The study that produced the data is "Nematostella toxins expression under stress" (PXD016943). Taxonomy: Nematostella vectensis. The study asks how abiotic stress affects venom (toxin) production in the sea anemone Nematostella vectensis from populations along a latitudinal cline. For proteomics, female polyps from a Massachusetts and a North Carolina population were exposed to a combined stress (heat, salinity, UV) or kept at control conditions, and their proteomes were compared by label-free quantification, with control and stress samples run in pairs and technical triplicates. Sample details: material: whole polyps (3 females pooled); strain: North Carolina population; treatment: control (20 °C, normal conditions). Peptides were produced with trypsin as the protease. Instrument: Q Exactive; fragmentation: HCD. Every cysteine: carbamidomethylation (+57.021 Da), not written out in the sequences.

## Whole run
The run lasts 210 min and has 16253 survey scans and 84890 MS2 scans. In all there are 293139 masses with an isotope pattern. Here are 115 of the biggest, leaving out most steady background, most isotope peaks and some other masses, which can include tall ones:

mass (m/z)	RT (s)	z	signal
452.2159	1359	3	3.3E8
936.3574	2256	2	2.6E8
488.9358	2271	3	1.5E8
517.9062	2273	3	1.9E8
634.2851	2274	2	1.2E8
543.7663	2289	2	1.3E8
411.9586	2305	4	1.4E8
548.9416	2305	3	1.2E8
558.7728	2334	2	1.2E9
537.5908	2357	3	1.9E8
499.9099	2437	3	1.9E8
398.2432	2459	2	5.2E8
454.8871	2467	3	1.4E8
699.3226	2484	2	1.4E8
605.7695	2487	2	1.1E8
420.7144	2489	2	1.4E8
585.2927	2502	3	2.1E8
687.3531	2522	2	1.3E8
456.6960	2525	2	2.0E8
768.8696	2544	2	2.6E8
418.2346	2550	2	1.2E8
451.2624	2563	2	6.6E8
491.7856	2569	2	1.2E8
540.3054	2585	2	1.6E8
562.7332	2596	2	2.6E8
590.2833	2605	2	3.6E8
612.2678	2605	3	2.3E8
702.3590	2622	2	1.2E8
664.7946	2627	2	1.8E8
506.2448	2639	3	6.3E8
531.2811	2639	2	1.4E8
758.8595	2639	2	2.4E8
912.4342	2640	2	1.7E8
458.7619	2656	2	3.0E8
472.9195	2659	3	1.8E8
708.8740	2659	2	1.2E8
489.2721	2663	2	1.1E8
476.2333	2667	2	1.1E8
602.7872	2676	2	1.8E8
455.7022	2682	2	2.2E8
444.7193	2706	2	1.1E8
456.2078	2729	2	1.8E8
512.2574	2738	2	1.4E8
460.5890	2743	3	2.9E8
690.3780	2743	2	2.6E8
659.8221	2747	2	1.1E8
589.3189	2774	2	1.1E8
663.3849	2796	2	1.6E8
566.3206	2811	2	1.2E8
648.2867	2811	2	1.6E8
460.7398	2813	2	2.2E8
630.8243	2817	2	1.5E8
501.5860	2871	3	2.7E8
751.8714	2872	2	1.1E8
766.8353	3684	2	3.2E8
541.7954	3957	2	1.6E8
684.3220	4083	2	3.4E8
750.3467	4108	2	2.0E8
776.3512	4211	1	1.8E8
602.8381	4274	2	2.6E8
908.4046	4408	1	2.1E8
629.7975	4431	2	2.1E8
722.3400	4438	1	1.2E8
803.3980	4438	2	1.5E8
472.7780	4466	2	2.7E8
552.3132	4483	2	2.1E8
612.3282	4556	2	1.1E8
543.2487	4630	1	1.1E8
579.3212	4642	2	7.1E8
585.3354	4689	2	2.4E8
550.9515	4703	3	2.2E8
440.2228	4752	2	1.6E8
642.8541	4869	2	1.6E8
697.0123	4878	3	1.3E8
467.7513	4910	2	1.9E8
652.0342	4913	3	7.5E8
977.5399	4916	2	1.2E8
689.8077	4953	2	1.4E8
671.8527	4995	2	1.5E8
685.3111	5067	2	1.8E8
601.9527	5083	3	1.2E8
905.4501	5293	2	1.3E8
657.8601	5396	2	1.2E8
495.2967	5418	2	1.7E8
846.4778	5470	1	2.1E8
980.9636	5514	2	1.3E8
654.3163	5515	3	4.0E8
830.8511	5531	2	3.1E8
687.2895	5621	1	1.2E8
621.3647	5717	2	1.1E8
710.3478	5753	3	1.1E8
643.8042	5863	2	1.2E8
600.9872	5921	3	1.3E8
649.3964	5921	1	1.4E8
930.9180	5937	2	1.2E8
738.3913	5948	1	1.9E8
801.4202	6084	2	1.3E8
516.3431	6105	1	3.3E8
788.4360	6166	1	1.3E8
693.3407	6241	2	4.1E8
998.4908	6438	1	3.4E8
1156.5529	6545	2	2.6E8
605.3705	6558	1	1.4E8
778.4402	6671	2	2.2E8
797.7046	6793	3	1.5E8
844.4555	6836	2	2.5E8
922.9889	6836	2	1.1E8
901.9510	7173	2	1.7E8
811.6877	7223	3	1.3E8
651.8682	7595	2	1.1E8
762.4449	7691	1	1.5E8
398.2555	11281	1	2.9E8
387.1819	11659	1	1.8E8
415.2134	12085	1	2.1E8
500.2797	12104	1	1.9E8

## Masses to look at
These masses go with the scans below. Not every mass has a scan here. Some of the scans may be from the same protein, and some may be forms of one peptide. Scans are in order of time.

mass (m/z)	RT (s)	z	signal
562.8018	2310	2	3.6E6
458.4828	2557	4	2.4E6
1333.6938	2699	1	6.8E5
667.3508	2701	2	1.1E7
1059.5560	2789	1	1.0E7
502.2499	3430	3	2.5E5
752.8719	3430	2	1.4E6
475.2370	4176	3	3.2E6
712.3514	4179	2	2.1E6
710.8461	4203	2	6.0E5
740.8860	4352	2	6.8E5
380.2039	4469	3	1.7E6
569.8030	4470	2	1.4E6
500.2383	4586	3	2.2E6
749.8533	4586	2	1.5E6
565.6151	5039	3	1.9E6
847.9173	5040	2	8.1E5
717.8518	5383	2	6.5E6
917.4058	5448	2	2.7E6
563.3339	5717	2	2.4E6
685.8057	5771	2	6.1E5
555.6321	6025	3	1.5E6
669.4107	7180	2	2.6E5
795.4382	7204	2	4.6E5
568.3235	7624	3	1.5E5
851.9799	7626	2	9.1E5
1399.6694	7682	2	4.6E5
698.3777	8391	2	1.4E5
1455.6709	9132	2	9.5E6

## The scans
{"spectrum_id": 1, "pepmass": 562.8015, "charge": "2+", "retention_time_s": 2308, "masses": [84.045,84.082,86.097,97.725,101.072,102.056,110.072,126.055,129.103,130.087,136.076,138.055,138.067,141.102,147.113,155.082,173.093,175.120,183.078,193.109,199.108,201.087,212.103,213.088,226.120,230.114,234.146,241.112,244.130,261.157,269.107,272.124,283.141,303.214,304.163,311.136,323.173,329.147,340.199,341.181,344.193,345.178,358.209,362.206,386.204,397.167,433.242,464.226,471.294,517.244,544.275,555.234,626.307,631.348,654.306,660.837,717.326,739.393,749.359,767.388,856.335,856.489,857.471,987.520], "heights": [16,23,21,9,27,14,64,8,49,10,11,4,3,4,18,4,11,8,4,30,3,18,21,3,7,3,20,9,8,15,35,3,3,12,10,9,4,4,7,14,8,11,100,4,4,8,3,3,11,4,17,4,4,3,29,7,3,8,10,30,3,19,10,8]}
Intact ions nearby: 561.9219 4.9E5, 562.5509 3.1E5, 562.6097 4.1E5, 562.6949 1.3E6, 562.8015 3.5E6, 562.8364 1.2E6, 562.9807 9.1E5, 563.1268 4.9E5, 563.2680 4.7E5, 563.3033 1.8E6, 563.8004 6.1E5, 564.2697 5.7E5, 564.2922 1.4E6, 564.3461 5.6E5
Fragment assignments: 147.11 = y1; 261.16 = y2; 358.21 = y3; 471.29 = y4; 856.49 = y9; 987.52 = y10; 269.11 = b2; 397.17 = b4; 555.23 = b6; 654.31 = b7; 767.39 = b8; 129.10 = y1-H2O; 130.09 = y1-NH3; 244.13 = y2-NH3; 340.20 = y3-H2O; 341.18 = y3-NH3; 241.11 = a2; 626.31 = a7; 739.39 = a8; 155.08 = AT-H2O internal; 173.09 = AT internal; 212.10 = PN internal; 230.11 = GAT internal; 84.08 = Imm-K-NH3; 86.10 = Imm-L/I; 110.07 = Imm-H
Top hit: HMGATGVIPNK
Confidence in the match: confident, 99%
Other contenders: none

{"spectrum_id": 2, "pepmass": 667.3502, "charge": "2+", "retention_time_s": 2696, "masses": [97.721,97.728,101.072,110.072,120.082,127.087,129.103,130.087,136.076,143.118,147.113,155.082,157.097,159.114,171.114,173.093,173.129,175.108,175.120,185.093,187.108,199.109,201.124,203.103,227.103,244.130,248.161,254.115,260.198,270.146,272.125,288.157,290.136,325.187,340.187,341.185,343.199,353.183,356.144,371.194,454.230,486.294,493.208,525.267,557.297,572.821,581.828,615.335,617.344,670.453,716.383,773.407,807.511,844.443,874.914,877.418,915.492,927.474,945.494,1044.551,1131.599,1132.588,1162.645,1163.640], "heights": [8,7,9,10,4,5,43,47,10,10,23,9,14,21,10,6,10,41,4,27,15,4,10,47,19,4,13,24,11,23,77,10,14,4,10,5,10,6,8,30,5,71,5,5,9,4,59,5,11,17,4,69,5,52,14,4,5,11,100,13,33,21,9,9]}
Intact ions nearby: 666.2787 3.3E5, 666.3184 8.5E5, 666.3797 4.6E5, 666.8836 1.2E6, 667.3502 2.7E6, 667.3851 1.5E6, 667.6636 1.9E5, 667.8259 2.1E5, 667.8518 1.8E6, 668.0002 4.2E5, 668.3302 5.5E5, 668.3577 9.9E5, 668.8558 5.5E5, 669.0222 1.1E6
Fragment assignments: 147.11 = y1; 260.20 = y2; 486.29 = y4; 615.34 = y5; 716.38 = y6; 773.41 = y7; 844.44 = y8; 945.49 = y9; 1131.60 = y11; 203.10 = b2; 290.14 = b3; 129.10 = y1-H2O; 130.09 = y1-NH3; 927.47 = y9-H2O; 557.30 = y11-H2O++; 185.09 = b2-H2O; 272.13 = b3-H2O; 371.19 = b4-H2O; 175.11 = a2; 155.08 = TA-H2O internal; 159.11 = SV-CO internal; 173.09 = TA internal; 173.13 = VT-CO internal; 187.11 = SV internal; 199.11 = EP-CO internal; 201.12 = VT internal; 227.10 = EP internal; 270.15 = TSV-H2O internal; 288.16 = TSV internal; 340.19 = PEL internal; 356.14 = EPE internal
Top hit: TTSVTAGTEPELK
Confidence in the match: confident, 99%
Other contenders: none

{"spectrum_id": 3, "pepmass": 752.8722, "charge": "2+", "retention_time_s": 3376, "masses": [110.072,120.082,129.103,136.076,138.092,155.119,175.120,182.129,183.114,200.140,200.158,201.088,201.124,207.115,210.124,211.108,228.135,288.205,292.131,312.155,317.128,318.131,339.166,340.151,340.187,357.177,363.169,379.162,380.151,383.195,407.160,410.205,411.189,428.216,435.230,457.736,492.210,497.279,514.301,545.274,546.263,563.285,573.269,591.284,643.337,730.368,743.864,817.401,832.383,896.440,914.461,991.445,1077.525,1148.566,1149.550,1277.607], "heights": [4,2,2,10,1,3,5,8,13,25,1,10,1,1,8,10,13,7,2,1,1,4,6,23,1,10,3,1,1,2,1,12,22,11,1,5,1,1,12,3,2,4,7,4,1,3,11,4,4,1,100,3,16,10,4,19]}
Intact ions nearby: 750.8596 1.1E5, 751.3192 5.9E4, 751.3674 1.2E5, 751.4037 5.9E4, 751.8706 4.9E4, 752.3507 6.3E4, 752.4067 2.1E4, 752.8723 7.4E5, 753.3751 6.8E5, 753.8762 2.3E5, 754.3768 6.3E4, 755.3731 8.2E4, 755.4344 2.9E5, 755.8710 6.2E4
Fragment assignments: 175.12 = y1; 288.21 = y2; 514.30 = y4; 643.34 = y5; 730.37 = y6; 817.40 = y7; 914.46 = y8; 457.74 = y8++; 1077.53 = y9; 1148.57 = y10; 1277.61 = y11; 228.14 = b2; 357.18 = b3; 428.22 = b4; 591.28 = b5; 991.45 = b9; 497.28 = y4-NH3; 896.44 = y8-H2O; 210.12 = b2-H2O; 211.11 = b2-NH3; 339.17 = b3-H2O; 340.15 = b3-NH3; 410.21 = b4-H2O; 411.19 = b4-NH3; 573.27 = b5-H2O; 200.14 = a2; 563.29 = a5; 743.86 = p-H2O++; 201.09 = EA internal; 340.19 = PEI internal; 136.08 = Imm-Y
Top hit: QVEAYPSSEPEIR
Confidence in the match: confident, 99%
Other contenders: none

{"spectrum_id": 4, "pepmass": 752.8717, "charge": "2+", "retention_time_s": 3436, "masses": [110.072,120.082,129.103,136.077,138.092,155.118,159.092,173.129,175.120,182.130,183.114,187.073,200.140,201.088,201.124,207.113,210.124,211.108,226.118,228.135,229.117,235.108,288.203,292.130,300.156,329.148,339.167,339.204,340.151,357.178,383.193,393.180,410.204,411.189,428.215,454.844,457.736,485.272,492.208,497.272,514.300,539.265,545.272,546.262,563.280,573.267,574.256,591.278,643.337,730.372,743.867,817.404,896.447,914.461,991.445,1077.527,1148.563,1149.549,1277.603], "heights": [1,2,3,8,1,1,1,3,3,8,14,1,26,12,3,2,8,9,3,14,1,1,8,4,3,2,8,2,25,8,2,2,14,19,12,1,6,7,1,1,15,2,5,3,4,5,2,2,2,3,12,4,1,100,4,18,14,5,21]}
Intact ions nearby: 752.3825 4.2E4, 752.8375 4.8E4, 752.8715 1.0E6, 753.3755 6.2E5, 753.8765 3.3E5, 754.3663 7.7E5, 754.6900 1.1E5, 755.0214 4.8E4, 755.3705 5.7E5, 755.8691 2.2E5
The same precursor as scan 3. The peaks in common include that scan's y5, y6, y7, y8, y8++, y9, y10 and y11.
Fragment assignments: 175.12 = y1; 288.20 = y2; 514.30 = y4; 643.34 = y5; 730.37 = y6; 817.40 = y7; 914.46 = y8; 457.74 = y8++; 1077.53 = y9; 539.27 = y9++; 1148.56 = y10; 1277.60 = y11; 228.14 = b2; 357.18 = b3; 428.22 = b4; 591.28 = b5; 991.45 = b9; 497.27 = y4-NH3; 896.45 = y8-H2O; 210.12 = b2-H2O; 211.11 = b2-NH3; 339.17 = b3-H2O; 340.15 = b3-NH3; 410.20 = b4-H2O; 411.19 = b4-NH3; 573.27 = b5-H2O; 574.26 = b5-NH3; 200.14 = a2; 563.28 = a5; 743.87 = p-H2O++; 201.09 = EA internal; 201.12 = VE-CO internal; 207.11 = AY-CO internal; 229.12 = VE internal; 235.11 = AY internal; 300.16 = VEA internal; 136.08 = Imm-Y
Top hit: QVEAYPSSEPEIR
Confidence in the match: confident, 99%
Other contenders: none

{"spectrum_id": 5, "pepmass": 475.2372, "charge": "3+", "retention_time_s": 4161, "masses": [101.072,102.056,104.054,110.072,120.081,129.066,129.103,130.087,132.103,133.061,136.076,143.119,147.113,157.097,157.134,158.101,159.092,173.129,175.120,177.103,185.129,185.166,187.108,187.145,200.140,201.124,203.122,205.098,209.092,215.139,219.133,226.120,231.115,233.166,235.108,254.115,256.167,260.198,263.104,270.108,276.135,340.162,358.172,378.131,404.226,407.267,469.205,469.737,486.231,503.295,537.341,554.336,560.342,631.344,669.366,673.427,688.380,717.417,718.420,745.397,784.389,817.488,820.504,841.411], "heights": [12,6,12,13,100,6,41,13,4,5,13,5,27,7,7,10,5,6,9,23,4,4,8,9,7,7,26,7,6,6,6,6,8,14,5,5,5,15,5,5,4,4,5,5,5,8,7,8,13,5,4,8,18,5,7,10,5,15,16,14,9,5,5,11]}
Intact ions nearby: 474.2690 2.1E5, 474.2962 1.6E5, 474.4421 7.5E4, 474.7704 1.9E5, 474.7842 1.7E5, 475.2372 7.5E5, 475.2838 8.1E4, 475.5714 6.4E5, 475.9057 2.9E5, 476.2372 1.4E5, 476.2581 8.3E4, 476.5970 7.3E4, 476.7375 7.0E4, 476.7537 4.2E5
Fragment assignments: 147.11 = y1; 260.20 = y2; 407.27 = y3; 554.34 = y4; 669.37 = y5; 784.39 = y6; 841.41 = y7; 469.74 = y8++; 358.17 = b3; 486.23 = b4; 129.10 = y1-H2O; 130.09 = y1-NH3; 226.12 = b2-NH3; 340.16 = b3-H2O; 469.21 = b4-NH3; 235.11 = b4-NH3++; 270.11 = PGD internal; 378.13 = DDF internal; 101.07 = Imm-Q; 120.08 = Imm-F
Top hit: NKDQPGDDFFIK
Confidence in the match: confident, 99%
Other contenders: none

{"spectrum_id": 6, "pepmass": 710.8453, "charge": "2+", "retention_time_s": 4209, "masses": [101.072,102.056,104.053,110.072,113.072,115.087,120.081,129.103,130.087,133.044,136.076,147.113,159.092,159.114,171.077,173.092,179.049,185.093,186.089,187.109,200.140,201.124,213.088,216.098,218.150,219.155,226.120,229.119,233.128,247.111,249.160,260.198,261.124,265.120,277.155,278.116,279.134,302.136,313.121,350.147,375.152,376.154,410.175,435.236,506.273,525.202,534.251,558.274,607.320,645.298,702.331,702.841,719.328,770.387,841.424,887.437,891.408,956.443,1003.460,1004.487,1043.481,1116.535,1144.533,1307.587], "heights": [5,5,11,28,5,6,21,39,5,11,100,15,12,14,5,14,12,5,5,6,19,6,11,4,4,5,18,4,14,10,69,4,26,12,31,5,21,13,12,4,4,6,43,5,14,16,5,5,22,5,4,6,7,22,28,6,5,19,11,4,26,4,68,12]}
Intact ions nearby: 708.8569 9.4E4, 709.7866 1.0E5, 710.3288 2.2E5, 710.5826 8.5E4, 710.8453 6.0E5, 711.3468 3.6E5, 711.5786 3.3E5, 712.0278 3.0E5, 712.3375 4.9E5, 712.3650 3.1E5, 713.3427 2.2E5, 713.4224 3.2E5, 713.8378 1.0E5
Fragment assignments: 279.13 = y2; 435.24 = y3; 506.27 = y4; 607.32 = y5; 770.39 = y6; 841.42 = y7; 956.44 = y8; 1043.48 = y9; 1144.53 = y10; 1307.59 = y11; 277.16 = b2; 261.12 = y2-H2O; 645.30 = y11-H2O++; 249.16 = a2; 702.33 = p-NH3++; 173.09 = TA internal; 265.12 = YT internal; 375.15 = TSDA internal; 136.08 = Imm-Y
Top hit: IYTSDAYTARPY
Confidence in the match: confident, 99%
Other contenders: none

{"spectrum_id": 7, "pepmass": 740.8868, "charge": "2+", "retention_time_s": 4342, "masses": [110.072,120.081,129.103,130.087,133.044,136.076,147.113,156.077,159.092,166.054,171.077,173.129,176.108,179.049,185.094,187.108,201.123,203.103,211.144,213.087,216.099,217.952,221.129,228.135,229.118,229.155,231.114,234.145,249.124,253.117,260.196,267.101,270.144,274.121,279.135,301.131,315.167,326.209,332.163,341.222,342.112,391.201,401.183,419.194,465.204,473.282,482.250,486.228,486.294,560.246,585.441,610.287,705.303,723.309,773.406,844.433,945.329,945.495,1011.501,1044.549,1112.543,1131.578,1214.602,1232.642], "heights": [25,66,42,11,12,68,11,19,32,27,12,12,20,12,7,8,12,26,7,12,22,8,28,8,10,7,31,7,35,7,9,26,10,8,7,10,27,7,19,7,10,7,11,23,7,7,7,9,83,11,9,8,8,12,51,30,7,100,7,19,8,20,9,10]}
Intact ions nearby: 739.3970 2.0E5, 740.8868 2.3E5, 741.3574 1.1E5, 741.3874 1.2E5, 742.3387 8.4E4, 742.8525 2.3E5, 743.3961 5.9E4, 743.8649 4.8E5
Relative to scan 2, this peptide measures about 147.07 Da heavier. The peaks in common include scan 2's y1, y2, y4, y7, y8, y9 and y11.
Fragment assignments: 147.11 = y1; 260.20 = y2; 486.29 = y4; 773.41 = y7; 844.43 = y8; 945.50 = y9; 1044.55 = y10; 1131.58 = y11; 1232.64 = y12; 249.12 = b2; 129.10 = y1-H2O; 130.09 = y1-NH3; 231.11 = b2-H2O; 332.16 = b3-H2O; 419.19 = b4-H2O; 221.13 = a2; 173.13 = VT-CO internal; 185.09 = TT-H2O internal; 187.11 = SV internal; 201.12 = VT internal; 203.10 = TT internal; 120.08 = Imm-F
Top hit: FTTSVTAGTEPELK
Confidence in the match: confident, 99%
Other contenders: none

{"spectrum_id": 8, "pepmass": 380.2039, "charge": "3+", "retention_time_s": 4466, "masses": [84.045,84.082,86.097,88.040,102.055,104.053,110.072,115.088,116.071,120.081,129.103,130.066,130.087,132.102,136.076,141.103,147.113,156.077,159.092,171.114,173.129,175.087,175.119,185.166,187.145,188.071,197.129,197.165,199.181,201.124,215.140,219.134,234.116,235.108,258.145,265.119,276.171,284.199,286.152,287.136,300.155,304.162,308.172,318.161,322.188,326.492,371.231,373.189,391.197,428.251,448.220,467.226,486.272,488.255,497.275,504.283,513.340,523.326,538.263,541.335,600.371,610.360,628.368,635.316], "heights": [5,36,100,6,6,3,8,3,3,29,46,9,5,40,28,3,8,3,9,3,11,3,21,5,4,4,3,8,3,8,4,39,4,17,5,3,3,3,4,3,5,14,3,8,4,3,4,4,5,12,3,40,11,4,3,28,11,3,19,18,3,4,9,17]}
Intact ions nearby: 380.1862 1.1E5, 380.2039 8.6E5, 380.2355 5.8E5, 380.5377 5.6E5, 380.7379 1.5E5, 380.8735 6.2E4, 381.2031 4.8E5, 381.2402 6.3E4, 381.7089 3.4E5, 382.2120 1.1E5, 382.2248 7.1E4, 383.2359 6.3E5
Fragment assignments: 175.12 = y1; 304.16 = y2; 467.23 = y3; 234.12 = y3++; 538.26 = y4; 635.32 = y5; 318.16 = y5++; 391.20 = b3; 504.28 = b4; 286.15 = y2-H2O; 287.14 = y2-NH3; 373.19 = b3-H2O; 486.27 = b4-H2O; 88.04 = a1; 235.11 = a2; 276.17 = FK internal; 84.05 = Imm-E-H2O; 84.08 = Imm-K-NH3; 86.10 = Imm-L/I; 102.06 = Imm-E; 120.08 = Imm-F; 136.08 = Imm-Y
Top hit: DFKLPAYER
Confidence in the match: confident, 99%
Other contenders: none

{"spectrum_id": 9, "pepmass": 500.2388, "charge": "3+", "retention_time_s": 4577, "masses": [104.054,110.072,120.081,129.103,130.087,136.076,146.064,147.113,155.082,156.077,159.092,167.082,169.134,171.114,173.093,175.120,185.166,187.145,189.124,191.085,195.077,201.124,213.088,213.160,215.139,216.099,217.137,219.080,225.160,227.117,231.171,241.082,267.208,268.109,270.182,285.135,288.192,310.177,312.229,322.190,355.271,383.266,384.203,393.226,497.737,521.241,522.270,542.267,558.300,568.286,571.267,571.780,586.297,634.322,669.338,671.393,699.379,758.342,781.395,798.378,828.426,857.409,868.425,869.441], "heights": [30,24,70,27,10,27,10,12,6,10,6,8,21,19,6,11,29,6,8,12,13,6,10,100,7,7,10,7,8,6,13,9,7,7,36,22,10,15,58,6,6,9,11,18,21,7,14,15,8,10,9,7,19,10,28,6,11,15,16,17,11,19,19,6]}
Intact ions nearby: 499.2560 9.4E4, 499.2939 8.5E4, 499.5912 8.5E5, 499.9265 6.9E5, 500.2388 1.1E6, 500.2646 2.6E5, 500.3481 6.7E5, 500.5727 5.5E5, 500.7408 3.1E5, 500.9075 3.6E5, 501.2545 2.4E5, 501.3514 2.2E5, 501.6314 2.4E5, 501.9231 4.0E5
Fragment assignments: 147.11 = y1; 310.18 = y2; 542.27 = y4; 758.34 = y6; 857.41 = y7; 497.74 = y8++; 571.27 = y9++; 129.10 = y1-H2O; 130.09 = y1-NH3; 241.08 = b2-H2O; 384.20 = VFH internal; 104.05 = Imm-M; 110.07 = Imm-H; 120.08 = Imm-F; 136.08 = Imm-Y
Top hit: EEVFHVTDTMYK
Confidence in the match: confident, 99%
Other contenders: none

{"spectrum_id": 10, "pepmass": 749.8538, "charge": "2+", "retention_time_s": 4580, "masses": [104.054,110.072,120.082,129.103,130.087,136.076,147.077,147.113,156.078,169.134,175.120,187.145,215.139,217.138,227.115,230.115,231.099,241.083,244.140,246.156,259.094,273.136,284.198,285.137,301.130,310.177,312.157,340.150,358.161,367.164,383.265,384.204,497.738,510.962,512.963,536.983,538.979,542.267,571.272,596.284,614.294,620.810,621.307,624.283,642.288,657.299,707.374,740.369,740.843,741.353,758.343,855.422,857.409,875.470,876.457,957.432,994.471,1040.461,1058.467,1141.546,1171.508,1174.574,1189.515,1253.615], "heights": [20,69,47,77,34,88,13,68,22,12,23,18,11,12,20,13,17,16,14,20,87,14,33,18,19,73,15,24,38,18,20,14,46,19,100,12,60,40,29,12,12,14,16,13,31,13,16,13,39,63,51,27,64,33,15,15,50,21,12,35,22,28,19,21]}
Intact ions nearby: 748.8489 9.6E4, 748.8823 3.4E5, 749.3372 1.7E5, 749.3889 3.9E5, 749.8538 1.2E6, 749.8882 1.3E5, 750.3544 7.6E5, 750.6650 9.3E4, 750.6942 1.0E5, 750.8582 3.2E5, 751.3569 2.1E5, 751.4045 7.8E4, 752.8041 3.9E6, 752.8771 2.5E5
The same neutral mass as scan 9, in a different charge state and at about the same time. Shared peaks include that scan's y1, y2, y4, y6, y7, y8++ and y9++.
Fragment assignments: 147.11 = y1; 310.18 = y2; 542.27 = y4; 657.30 = y5; 758.34 = y6; 857.41 = y7; 994.47 = y8; 497.74 = y8++; 1141.55 = y9; 571.27 = y9++; 620.81 = y10++; 259.09 = b2; 358.16 = b3; 642.29 = b5; 741.35 = b6; 957.43 = b8; 1058.47 = b9; 1189.52 = b10; 129.10 = y1-H2O; 130.09 = y1-NH3; 241.08 = b2-H2O; 340.15 = b3-H2O; 624.28 = b5-H2O; 1040.46 = b9-H2O; 1171.51 = b10-H2O; 231.10 = a2; 614.29 = a5; 740.84 = p-H2O++; 285.14 = FH internal; 384.20 = VFH internal; 104.05 = Imm-M; 110.07 = Imm-H; 120.08 = Imm-F; 136.08 = Imm-Y; 621.31 = y10++ 13C
Top hit: EEVFHVTDTMYK
Confidence in the match: confident, 99%
Other contenders: none

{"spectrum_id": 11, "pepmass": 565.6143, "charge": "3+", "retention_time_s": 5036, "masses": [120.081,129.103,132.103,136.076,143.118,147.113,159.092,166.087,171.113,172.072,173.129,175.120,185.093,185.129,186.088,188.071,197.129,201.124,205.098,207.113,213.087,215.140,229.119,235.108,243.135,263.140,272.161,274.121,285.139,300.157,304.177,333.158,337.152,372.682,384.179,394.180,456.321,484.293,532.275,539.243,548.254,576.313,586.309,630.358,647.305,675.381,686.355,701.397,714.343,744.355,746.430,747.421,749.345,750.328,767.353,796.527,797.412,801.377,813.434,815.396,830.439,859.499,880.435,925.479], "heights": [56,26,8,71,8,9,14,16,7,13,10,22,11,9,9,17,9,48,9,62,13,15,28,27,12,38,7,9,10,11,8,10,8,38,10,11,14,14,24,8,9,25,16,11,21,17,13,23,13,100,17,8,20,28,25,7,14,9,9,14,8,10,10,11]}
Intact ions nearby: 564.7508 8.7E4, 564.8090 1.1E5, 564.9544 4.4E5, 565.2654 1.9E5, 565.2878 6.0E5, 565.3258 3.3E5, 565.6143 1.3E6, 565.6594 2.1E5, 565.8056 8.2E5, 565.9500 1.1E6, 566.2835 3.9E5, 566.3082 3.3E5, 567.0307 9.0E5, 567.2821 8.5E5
Fragment assignments: 175.12 = y1; 532.28 = y4; 647.31 = y5; 744.36 = y6; 372.68 = y6++; 815.40 = y7; 539.24 = b4; 767.35 = b6; 384.18 = b6++; 880.44 = b7; 749.35 = b6-H2O; 750.33 = b6-NH3; 300.16 = DIA internal
Top hit: QHCLLDIAPDEVER
Confidence in the match: confident, 99%
Other contenders: none

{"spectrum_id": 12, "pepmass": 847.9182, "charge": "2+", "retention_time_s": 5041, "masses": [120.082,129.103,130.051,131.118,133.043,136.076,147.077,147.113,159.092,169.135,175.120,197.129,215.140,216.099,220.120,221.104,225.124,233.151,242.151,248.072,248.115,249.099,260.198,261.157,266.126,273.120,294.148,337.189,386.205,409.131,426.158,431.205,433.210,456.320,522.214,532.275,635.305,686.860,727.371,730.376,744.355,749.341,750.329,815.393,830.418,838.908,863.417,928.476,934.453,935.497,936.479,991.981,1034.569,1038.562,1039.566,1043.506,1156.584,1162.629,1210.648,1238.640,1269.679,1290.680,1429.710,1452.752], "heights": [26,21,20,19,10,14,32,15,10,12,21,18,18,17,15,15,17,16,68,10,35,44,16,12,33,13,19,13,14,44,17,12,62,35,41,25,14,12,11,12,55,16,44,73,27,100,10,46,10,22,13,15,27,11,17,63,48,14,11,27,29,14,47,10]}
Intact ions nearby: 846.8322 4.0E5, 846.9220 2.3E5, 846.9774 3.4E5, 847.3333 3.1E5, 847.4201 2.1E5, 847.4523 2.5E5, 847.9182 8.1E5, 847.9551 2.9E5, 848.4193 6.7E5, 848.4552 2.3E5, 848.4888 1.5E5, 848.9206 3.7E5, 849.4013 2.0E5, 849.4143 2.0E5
The same neutral mass as scan 11, at another charge and at about the same time. Recurring here: scan 11's y1, y4, y6 and y7.
Fragment assignments: 175.12 = y1; 532.28 = y4; 744.36 = y6; 815.39 = y7; 928.48 = y8; 1043.51 = y9; 1156.58 = y10; 1269.68 = y11; 1429.71 = y12; 266.13 = b2; 426.16 = b3; 386.21 = y3-NH3; 248.12 = b2-H2O; 249.10 = b2-NH3; 409.13 = b3-NH3; 522.21 = b4-NH3; 635.31 = b5-NH3; 749.34 = b6-H2O; 750.33 = b6-NH3; 863.42 = b7-NH3; 934.45 = b8-NH3; 838.91 = p-H2O++; 133.04 = Imm-C(cam)
Top hit: QHCLLDIAPDEVER
Confidence in the match: confident, 99%
Other contenders: none

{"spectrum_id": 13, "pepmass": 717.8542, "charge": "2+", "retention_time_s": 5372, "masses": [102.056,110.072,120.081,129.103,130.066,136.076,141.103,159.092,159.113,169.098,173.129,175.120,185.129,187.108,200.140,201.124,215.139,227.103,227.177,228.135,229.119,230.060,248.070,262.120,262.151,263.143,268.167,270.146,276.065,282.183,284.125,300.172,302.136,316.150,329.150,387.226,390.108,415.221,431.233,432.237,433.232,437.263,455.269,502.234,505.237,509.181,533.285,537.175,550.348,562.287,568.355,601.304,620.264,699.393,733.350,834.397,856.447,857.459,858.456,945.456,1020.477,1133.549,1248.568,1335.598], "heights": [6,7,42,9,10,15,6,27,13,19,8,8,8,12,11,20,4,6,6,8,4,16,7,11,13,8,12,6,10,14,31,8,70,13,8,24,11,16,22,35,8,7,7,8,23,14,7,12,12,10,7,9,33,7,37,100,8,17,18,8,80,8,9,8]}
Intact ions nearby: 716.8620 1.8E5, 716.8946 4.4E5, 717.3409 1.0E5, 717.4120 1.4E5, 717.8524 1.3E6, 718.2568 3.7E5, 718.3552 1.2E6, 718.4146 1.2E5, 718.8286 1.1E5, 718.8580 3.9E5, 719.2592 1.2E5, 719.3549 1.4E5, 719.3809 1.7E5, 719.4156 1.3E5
Fragment assignments: 175.12 = y1; 262.15 = y2; 505.24 = y4; 620.26 = y5; 733.35 = y6; 834.40 = y7; 1020.48 = y8; 1133.55 = y9; 187.11 = b2; 302.14 = b3; 415.22 = b4; 601.30 = b5; 502.23 = y8-NH3++; 169.10 = b2-H2O; 284.13 = b3-H2O; 159.11 = a2; 387.23 = a4; 201.12 = DL-CO internal; 215.14 = TI internal; 229.12 = DL internal; 300.17 = LW internal; 316.15 = SDL internal; 102.06 = Imm-E; 159.09 = Imm-W
Top hit: VSDLWTIDNESR
Confidence in the match: confident, 99%
Other contenders: none

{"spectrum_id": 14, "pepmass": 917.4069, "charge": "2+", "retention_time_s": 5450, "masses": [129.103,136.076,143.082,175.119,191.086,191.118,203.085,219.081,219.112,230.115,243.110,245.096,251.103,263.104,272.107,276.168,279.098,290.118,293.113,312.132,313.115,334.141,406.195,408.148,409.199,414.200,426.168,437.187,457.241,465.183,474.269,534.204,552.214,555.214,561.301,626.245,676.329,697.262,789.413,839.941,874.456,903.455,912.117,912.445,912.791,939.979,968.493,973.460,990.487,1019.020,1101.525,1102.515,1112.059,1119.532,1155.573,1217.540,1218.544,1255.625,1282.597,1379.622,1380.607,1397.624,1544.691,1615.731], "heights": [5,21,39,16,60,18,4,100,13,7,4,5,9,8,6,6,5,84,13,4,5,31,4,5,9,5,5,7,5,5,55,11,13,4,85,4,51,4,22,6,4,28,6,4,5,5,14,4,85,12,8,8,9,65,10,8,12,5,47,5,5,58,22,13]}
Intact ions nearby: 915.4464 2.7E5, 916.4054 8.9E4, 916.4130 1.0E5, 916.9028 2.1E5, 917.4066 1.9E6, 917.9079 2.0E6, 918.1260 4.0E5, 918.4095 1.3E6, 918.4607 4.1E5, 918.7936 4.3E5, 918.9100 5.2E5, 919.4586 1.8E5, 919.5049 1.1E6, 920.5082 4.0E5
Fragment assignments: 175.12 = y1; 276.17 = y2; 474.27 = y4; 561.30 = y5; 676.33 = y6; 789.41 = y7; 903.46 = y8; 990.49 = y9; 1119.53 = y10; 1282.60 = y11; 1397.62 = y12; 1544.69 = y13; 1615.73 = y14; 219.08 = b2; 290.12 = b3; 437.19 = b4; 552.21 = b5; 457.24 = y4-NH3; 973.46 = y9-NH3; 1101.53 = y10-H2O; 1102.52 = y10-NH3; 1379.62 = y12-H2O; 1380.61 = y12-NH3; 272.11 = b3-H2O; 534.20 = b5-H2O; 697.26 = b6-H2O; 191.09 = a2; 191.12 = AF-CO internal; 203.09 = MA internal; 219.11 = AF internal; 251.10 = DY-CO internal; 263.10 = FD internal; 279.10 = DY internal; 293.11 = YE internal; 334.14 = AFD internal; 426.17 = FDY internal; 465.18 = MAFD internal; 555.21 = FDYE internal; 136.08 = Imm-Y
Top hit: SMAFDYESNLDSPTTR
Confidence in the match: confident, 99%
Other contenders: none

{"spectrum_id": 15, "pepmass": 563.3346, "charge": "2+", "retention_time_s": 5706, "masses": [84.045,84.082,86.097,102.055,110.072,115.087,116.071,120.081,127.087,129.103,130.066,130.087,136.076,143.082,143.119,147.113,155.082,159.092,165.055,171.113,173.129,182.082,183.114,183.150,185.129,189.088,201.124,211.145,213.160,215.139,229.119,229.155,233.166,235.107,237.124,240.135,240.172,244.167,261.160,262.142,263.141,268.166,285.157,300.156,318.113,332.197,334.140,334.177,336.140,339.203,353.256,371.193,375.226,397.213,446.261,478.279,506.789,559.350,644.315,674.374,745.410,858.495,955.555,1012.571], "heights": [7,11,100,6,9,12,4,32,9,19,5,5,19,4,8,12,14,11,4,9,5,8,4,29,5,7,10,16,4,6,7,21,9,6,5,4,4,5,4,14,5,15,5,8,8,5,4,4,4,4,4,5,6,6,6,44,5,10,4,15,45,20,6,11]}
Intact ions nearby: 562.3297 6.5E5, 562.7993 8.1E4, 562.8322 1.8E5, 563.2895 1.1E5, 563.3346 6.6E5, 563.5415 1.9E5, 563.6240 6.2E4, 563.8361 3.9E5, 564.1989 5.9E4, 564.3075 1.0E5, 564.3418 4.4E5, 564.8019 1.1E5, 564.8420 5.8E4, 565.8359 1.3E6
Fragment assignments: 147.11 = y1; 262.14 = y2; 375.23 = y3; 446.26 = y4; 559.35 = y5; 674.37 = y6; 745.41 = y7; 858.50 = y8; 955.56 = y9; 478.28 = y9++; 1012.57 = y10; 506.79 = y10++; 171.11 = b2; 268.17 = b3; 129.10 = y1-H2O; 130.09 = y1-NH3; 143.12 = a2; 240.17 = a3; 127.09 = GP-CO internal; 155.08 = GP internal; 183.15 = PL-CO internal; 185.13 = LA internal; 201.12 = DI-CO internal; 211.15 = PL internal; 229.12 = DI internal; 300.16 = LAD internal; 339.20 = GPLA internal; 371.19 = ADIA internal; 397.21 = PLAD internal; 84.08 = Imm-K-NH3; 86.10 = Imm-L/I
Top hit: LGPLADIAIDK
Confidence in the match: confident, 99%
Other contenders: none

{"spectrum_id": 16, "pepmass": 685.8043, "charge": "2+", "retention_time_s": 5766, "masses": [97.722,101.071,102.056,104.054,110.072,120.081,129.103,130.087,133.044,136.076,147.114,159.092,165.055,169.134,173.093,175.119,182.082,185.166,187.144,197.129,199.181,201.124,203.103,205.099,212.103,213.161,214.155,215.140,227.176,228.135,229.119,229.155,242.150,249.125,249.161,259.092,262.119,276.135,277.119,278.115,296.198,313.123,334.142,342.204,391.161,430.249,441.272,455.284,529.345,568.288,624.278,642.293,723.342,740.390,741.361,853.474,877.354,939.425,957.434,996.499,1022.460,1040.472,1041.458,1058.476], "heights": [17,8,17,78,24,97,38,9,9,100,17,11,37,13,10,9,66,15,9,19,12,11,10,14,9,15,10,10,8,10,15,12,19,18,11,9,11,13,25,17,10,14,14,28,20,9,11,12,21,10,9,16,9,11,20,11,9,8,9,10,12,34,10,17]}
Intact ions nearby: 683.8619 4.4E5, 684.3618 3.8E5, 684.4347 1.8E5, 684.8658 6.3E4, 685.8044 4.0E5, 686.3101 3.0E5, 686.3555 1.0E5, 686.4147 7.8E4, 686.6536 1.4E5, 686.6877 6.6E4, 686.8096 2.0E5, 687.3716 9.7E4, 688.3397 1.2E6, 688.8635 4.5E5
Against scan 10, this peptide measures about 128.10 Da lighter. Shared peaks include scan 10's b2, b5, b6, b8 and b9. Shifted by that mass: that scan's y2 to 182.08 (y1 here).
Fragment assignments: 182.08 = y1; 313.12 = y2; 259.09 = b2; 642.29 = b5; 741.36 = b6; 957.43 = b8; 1058.48 = b9; 624.28 = b5-H2O; 723.34 = b6-H2O; 939.43 = b8-H2O; 1040.47 = b9-H2O; 102.06 = a1; 201.12 = VT internal; 229.12 = EV internal; 104.05 = Imm-M; 110.07 = Imm-H; 120.08 = Imm-F; 136.08 = Imm-Y
Top hit: EEVFHVTDTMY
Confidence in the match: confident, 99%
Other contenders: none

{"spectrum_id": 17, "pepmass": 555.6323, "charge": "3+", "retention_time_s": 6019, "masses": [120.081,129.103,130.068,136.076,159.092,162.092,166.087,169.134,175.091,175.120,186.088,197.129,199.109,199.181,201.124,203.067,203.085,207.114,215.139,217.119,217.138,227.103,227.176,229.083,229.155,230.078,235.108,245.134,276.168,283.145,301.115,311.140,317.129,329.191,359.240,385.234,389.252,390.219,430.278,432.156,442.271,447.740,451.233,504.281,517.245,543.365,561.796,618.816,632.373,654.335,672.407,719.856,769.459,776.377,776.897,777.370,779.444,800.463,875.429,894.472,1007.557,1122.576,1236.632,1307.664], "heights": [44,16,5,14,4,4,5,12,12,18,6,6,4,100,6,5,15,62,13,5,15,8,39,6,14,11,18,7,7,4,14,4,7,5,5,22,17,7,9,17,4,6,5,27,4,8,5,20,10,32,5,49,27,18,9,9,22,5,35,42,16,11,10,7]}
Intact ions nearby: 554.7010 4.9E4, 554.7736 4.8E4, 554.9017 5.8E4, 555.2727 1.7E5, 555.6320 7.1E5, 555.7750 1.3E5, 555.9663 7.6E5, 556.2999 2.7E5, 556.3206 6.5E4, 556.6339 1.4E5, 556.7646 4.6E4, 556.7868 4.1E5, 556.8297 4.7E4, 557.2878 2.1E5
Fragment assignments: 175.12 = y1; 276.17 = y2; 389.25 = y3; 504.28 = y4; 632.37 = y5; 779.44 = y6; 894.47 = y7; 447.74 = y7++; 1007.56 = y8; 1122.58 = y9; 561.80 = y9++; 1236.63 = y10; 618.82 = y10++; 1307.66 = y11; 654.34 = y11++; 719.86 = y12++; 227.18 = b2; 199.18 = a2; 175.09 = MA-CO internal; 186.09 = AN internal; 197.13 = IT-H2O internal; 203.09 = MA internal; 215.14 = IT internal; 217.14 = LM-CO internal; 230.08 = ND internal; 245.13 = LM internal; 301.12 = AND internal; 317.13 = MAN internal; 432.16 = MAND internal; 120.08 = Imm-F
Top hit: ILMANDIDFKDITR
Confidence in the match: confident, 99%
Other contenders: none

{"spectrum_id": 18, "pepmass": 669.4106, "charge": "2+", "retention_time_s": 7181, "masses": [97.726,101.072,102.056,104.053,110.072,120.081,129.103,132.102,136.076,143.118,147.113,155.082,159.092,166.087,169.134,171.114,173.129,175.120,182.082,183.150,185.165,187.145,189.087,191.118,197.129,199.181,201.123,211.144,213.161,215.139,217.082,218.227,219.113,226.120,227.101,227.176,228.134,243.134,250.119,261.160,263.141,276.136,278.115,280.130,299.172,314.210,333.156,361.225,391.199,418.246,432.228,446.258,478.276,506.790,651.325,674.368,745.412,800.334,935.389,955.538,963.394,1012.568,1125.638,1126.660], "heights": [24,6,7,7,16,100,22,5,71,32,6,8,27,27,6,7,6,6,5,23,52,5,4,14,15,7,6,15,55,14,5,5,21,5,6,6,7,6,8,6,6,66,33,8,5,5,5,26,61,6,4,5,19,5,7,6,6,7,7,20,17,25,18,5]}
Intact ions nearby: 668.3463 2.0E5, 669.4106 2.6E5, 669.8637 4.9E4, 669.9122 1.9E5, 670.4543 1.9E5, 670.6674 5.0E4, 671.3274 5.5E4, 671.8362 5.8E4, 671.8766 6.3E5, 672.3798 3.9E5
Compared with scan 15, the neutral mass is about 212.15 Da heavier. Shared peaks include scan 15's y1, y4, y6, y7, y9, y9++, y10 and y10++.
Fragment assignments: 147.11 = y1; 446.26 = y4; 674.37 = y6; 745.41 = y7; 955.54 = y9; 478.28 = y9++; 1012.57 = y10; 506.79 = y10++; 1125.64 = y11; 213.16 = b2; 129.10 = y1-H2O; 185.17 = a2
Top hit: VLLGPLADIAIDK
Confidence in the match: confident, 99%
Other contenders: none

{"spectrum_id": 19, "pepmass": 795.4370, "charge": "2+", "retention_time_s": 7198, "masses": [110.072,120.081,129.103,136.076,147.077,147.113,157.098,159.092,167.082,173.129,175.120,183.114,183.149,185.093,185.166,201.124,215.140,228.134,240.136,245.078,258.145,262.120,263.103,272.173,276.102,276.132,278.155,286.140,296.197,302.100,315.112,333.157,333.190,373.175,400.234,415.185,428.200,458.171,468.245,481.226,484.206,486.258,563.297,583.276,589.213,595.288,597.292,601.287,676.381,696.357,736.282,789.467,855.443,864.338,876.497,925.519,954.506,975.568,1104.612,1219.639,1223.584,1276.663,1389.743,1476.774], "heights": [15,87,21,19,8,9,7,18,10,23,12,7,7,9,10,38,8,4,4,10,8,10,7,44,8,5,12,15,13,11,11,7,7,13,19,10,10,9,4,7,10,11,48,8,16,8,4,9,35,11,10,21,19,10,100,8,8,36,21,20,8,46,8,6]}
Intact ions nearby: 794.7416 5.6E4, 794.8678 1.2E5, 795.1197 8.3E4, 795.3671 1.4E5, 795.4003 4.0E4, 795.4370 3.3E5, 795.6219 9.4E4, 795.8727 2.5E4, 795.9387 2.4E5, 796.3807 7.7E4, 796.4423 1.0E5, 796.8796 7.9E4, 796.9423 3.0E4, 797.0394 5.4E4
Fragment assignments: 175.12 = y1; 272.17 = y2; 400.23 = y3; 563.30 = y4; 676.38 = y5; 789.47 = y6; 876.50 = y7; 975.57 = y8; 1104.61 = y9; 1219.64 = y10; 1276.66 = y11; 1389.74 = y12; 1476.77 = y13; 201.12 = b2; 486.26 = b5; 183.11 = b2-H2O; 296.20 = b3-H2O; 468.25 = b5-H2O; 597.29 = b6-H2O; 696.36 = b7-H2O; 173.13 = a2; 240.14 = SLG-H2O internal; 245.08 = DE internal; 258.15 = SLG internal; 286.14 = LGD internal; 302.10 = GDE internal; 373.18 = SLGD internal; 415.19 = LGDE internal; 136.08 = Imm-Y
Top hit: LSLGDEVSLLYQPR
Confidence in the match: confident, 99%
Other contenders: none

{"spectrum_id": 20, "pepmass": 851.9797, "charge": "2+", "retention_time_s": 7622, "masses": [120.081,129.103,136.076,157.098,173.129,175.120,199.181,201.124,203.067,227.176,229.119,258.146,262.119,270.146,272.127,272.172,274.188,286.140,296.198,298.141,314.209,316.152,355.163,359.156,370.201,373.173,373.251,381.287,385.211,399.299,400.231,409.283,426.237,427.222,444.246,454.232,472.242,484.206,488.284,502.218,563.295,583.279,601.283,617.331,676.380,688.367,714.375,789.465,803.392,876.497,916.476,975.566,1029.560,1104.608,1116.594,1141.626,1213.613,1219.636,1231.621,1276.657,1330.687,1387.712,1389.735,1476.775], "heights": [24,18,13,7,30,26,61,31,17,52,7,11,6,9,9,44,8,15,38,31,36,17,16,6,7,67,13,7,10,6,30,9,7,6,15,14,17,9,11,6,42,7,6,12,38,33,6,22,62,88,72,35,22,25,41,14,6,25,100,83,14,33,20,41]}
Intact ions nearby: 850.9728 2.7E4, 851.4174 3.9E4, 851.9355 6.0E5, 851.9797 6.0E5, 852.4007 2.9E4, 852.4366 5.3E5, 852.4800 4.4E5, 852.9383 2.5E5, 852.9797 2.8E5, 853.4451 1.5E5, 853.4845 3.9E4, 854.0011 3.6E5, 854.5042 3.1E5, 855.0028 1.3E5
Compared with scan 19, this peptide measures about 113.09 Da heavier. Shared peaks include that scan's y6, y7, y8, y9, y10, y11, y12 and y13. Shifted by that mass: scan 19's b2 to 314.21 (b3 here).
Fragment assignments: 175.12 = y1; 272.17 = y2; 400.23 = y3; 563.30 = y4; 676.38 = y5; 789.47 = y6; 876.50 = y7; 975.57 = y8; 488.28 = y8++; 1104.61 = y9; 1219.64 = y10; 1276.66 = y11; 1389.74 = y12; 1476.78 = y13; 227.18 = b2; 314.21 = b3; 296.20 = b3-H2O; 409.28 = b4-H2O; 199.18 = a2; 173.13 = LS-CO internal; 201.12 = LS internal; 229.12 = EV internal; 258.15 = SLG internal; 286.14 = LGD internal; 298.14 = EVS-H2O internal; 316.15 = EVS internal; 373.17 = SLGD internal; 136.08 = Imm-Y
Top hit: LLSLGDEVSLLYQPR
Confidence in the match: confident, 99%
Other contenders: none

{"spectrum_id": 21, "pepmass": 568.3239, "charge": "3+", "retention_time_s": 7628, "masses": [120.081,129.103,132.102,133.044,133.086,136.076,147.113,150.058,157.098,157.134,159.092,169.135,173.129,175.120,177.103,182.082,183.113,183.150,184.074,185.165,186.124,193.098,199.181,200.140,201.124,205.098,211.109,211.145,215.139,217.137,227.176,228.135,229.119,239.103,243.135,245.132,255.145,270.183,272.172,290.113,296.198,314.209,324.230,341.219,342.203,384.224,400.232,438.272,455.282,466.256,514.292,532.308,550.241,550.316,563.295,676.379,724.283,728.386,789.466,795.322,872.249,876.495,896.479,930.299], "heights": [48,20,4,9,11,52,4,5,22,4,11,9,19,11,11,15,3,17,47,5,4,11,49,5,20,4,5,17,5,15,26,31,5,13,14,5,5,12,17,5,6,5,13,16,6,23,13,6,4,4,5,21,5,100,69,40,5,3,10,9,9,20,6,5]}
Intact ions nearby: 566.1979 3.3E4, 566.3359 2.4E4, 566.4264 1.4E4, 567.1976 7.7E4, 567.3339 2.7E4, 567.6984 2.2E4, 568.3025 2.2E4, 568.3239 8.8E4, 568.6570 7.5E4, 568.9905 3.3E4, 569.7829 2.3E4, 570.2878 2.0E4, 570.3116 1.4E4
The same neutral mass as scan 20, in a different charge state and at about the same time. Recurring here: scan 20's b3, y1, y2, y3, y4, y5, y6 and y7.
Fragment assignments: 175.12 = y1; 272.17 = y2; 400.23 = y3; 563.30 = y4; 676.38 = y5; 789.47 = y6; 876.50 = y7; 227.18 = b2; 314.21 = b3; 728.39 = b7; 255.15 = y2-NH3; 296.20 = b3-H2O; 896.48 = b9-H2O; 199.18 = a2; 136.08 = Imm-Y
Top hit: LLSLGDEVSLLYQPR
Confidence in the match: confident, 99%
Other contenders: none

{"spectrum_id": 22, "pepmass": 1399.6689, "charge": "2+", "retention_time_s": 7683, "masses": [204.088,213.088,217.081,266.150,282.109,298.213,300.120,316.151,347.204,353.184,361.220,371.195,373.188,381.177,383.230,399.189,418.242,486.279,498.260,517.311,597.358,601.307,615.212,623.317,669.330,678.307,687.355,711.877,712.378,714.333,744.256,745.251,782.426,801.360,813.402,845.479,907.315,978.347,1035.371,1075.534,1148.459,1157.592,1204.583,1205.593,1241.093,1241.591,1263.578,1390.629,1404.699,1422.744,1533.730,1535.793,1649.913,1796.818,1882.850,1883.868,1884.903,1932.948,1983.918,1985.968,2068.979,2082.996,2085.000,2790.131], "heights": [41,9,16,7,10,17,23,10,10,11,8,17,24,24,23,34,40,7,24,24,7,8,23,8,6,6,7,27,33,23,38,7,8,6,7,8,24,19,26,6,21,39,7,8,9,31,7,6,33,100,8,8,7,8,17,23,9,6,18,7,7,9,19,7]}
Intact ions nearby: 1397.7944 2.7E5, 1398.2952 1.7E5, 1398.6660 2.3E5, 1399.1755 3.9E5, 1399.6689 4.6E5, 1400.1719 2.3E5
Fragment assignments: 347.20 = y3; 418.24 = y4; 517.31 = y5; 845.48 = y8; 1075.53 = y10; 1204.58 = y11; 1404.70 = y13; 1533.73 = y14; 1983.92 = y18; 2083.00 = y19; 1241.09 = y23++; 217.08 = b2; 316.15 = b3; 714.33 = b7; 813.40 = b8; 1263.58 = b12; 282.11 = PDS-H2O internal; 300.12 = PDS internal; 399.19 = VPDS internal; 498.26 = PDSVV internal; 1205.59 = y11 13C; 1241.59 = y23++ 13C
Top hit: SEVPDSVVTSDFESLEDDTQVVATAR as its M+2 isotope
Confidence in the match: confident, 99%
Other contenders: none

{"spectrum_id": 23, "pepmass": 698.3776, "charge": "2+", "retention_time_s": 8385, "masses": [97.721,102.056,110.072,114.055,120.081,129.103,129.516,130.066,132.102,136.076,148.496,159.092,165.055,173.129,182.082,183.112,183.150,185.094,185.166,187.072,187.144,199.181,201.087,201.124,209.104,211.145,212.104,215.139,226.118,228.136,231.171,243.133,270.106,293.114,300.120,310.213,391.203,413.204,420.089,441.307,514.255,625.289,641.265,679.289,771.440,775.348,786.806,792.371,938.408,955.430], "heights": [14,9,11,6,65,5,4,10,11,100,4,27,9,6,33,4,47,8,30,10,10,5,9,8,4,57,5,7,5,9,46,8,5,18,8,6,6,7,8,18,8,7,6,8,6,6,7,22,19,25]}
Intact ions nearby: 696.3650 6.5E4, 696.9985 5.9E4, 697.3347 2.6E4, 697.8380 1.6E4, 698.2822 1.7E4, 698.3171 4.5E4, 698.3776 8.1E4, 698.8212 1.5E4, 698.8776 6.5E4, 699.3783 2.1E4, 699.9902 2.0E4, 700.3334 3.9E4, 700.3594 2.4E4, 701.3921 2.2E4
Fragment assignments: 132.10 = y1; 231.17 = y2; 441.31 = y4; 228.14 = b2; 391.20 = b3; 679.29 = b5; 792.37 = b6; 955.43 = b7; 775.35 = b6-NH3; 938.41 = b7-NH3; 310.21 = PIV internal; 136.08 = Imm-Y
Top hit: LNYCQLYPIVI
Confidence in the match: confident, 99%
Other contenders: none

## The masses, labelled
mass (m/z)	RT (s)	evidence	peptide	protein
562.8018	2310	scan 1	HMGATGVIPNK	Tight junction protein ZO-1 (A7S398)
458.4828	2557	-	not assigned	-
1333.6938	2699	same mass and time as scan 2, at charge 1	TTSVTAGTEPELK	Tight junction protein ZO-1 (A7S398)
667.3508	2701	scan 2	TTSVTAGTEPELK	Tight junction protein ZO-1 (A7S398)
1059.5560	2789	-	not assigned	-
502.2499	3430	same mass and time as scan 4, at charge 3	QVEAYPSSEPEIR	Tight junction protein ZO-1 (A7S398)
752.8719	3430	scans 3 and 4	QVEAYPSSEPEIR	Tight junction protein ZO-1 (A7S398)
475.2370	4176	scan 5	NKDQPGDDFFIK	Tight junction protein ZO-1 (A7S398)
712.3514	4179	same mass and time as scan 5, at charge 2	NKDQPGDDFFIK	Tight junction protein ZO-1 (A7S398)
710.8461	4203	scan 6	IYTSDAYTARPY	Tight junction protein ZO-1 (A7S398)
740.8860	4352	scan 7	FTTSVTAGTEPELK	Tight junction protein ZO-1 (A7S398)
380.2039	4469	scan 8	DFKLPAYER	Tight junction protein ZO-1 (A7S398)
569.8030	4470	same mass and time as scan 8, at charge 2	DFKLPAYER	Tight junction protein ZO-1 (A7S398)
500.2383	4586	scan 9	EEVFHVTDTMYK	Tight junction protein ZO-1 (A7S398)
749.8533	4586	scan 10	EEVFHVTDTMYK	Tight junction protein ZO-1 (A7S398)
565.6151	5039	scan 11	QHCLLDIAPDEVER	Tight junction protein ZO-1 (A7S398)
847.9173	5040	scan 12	QHCLLDIAPDEVER	Tight junction protein ZO-1 (A7S398)
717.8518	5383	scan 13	VSDLWTIDNESR	Tight junction protein ZO-1 (A7S398)
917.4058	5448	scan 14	SMAFDYESNLDSPTTR	Tight junction protein ZO-1 (A7S398)
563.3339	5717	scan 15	LGPLADIAIDK	Tight junction protein ZO-1 (A7S398)
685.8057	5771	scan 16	EEVFHVTDTMY	Tight junction protein ZO-1 (A7S398)
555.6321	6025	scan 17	ILMANDIDFKDITR	Tight junction protein ZO-1 (A7S398)
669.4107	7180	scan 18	VLLGPLADIAIDK	Tight junction protein ZO-1 (A7S398)
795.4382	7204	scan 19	LSLGDEVSLLYQPR	Tight junction protein ZO-1 (A7S398)
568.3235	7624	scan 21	LLSLGDEVSLLYQPR	Tight junction protein ZO-1 (A7S398)
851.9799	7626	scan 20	LLSLGDEVSLLYQPR	Tight junction protein ZO-1 (A7S398)
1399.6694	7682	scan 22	SEVPDSVVTSDFESLEDDTQVVATAR as its M+2 isotope	Tight junction protein ZO-1 (A7S398)
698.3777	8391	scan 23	LNYCQLYPIVI	Tight junction protein ZO-1 (A7S398)
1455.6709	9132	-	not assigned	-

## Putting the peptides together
- Scans 1, 2, 3, 4, 5, 6, 7, 8, 9, 10, 11, 12, 13, 14, 15, 16, 17, 18, 19, 20, 21, 22 and 23: 19 peptides of Tight junction protein ZO-1 (NEMVEDRAFT_v1g242549, A7S398). These scans cover residues 77-90, 97-111, 118-129, 147-158, 176-186, 244-252, 265-277, 318-342, 387-400, 438-453, 608-619, 686-698, 732-743 and 789-814 of its 1114 residues.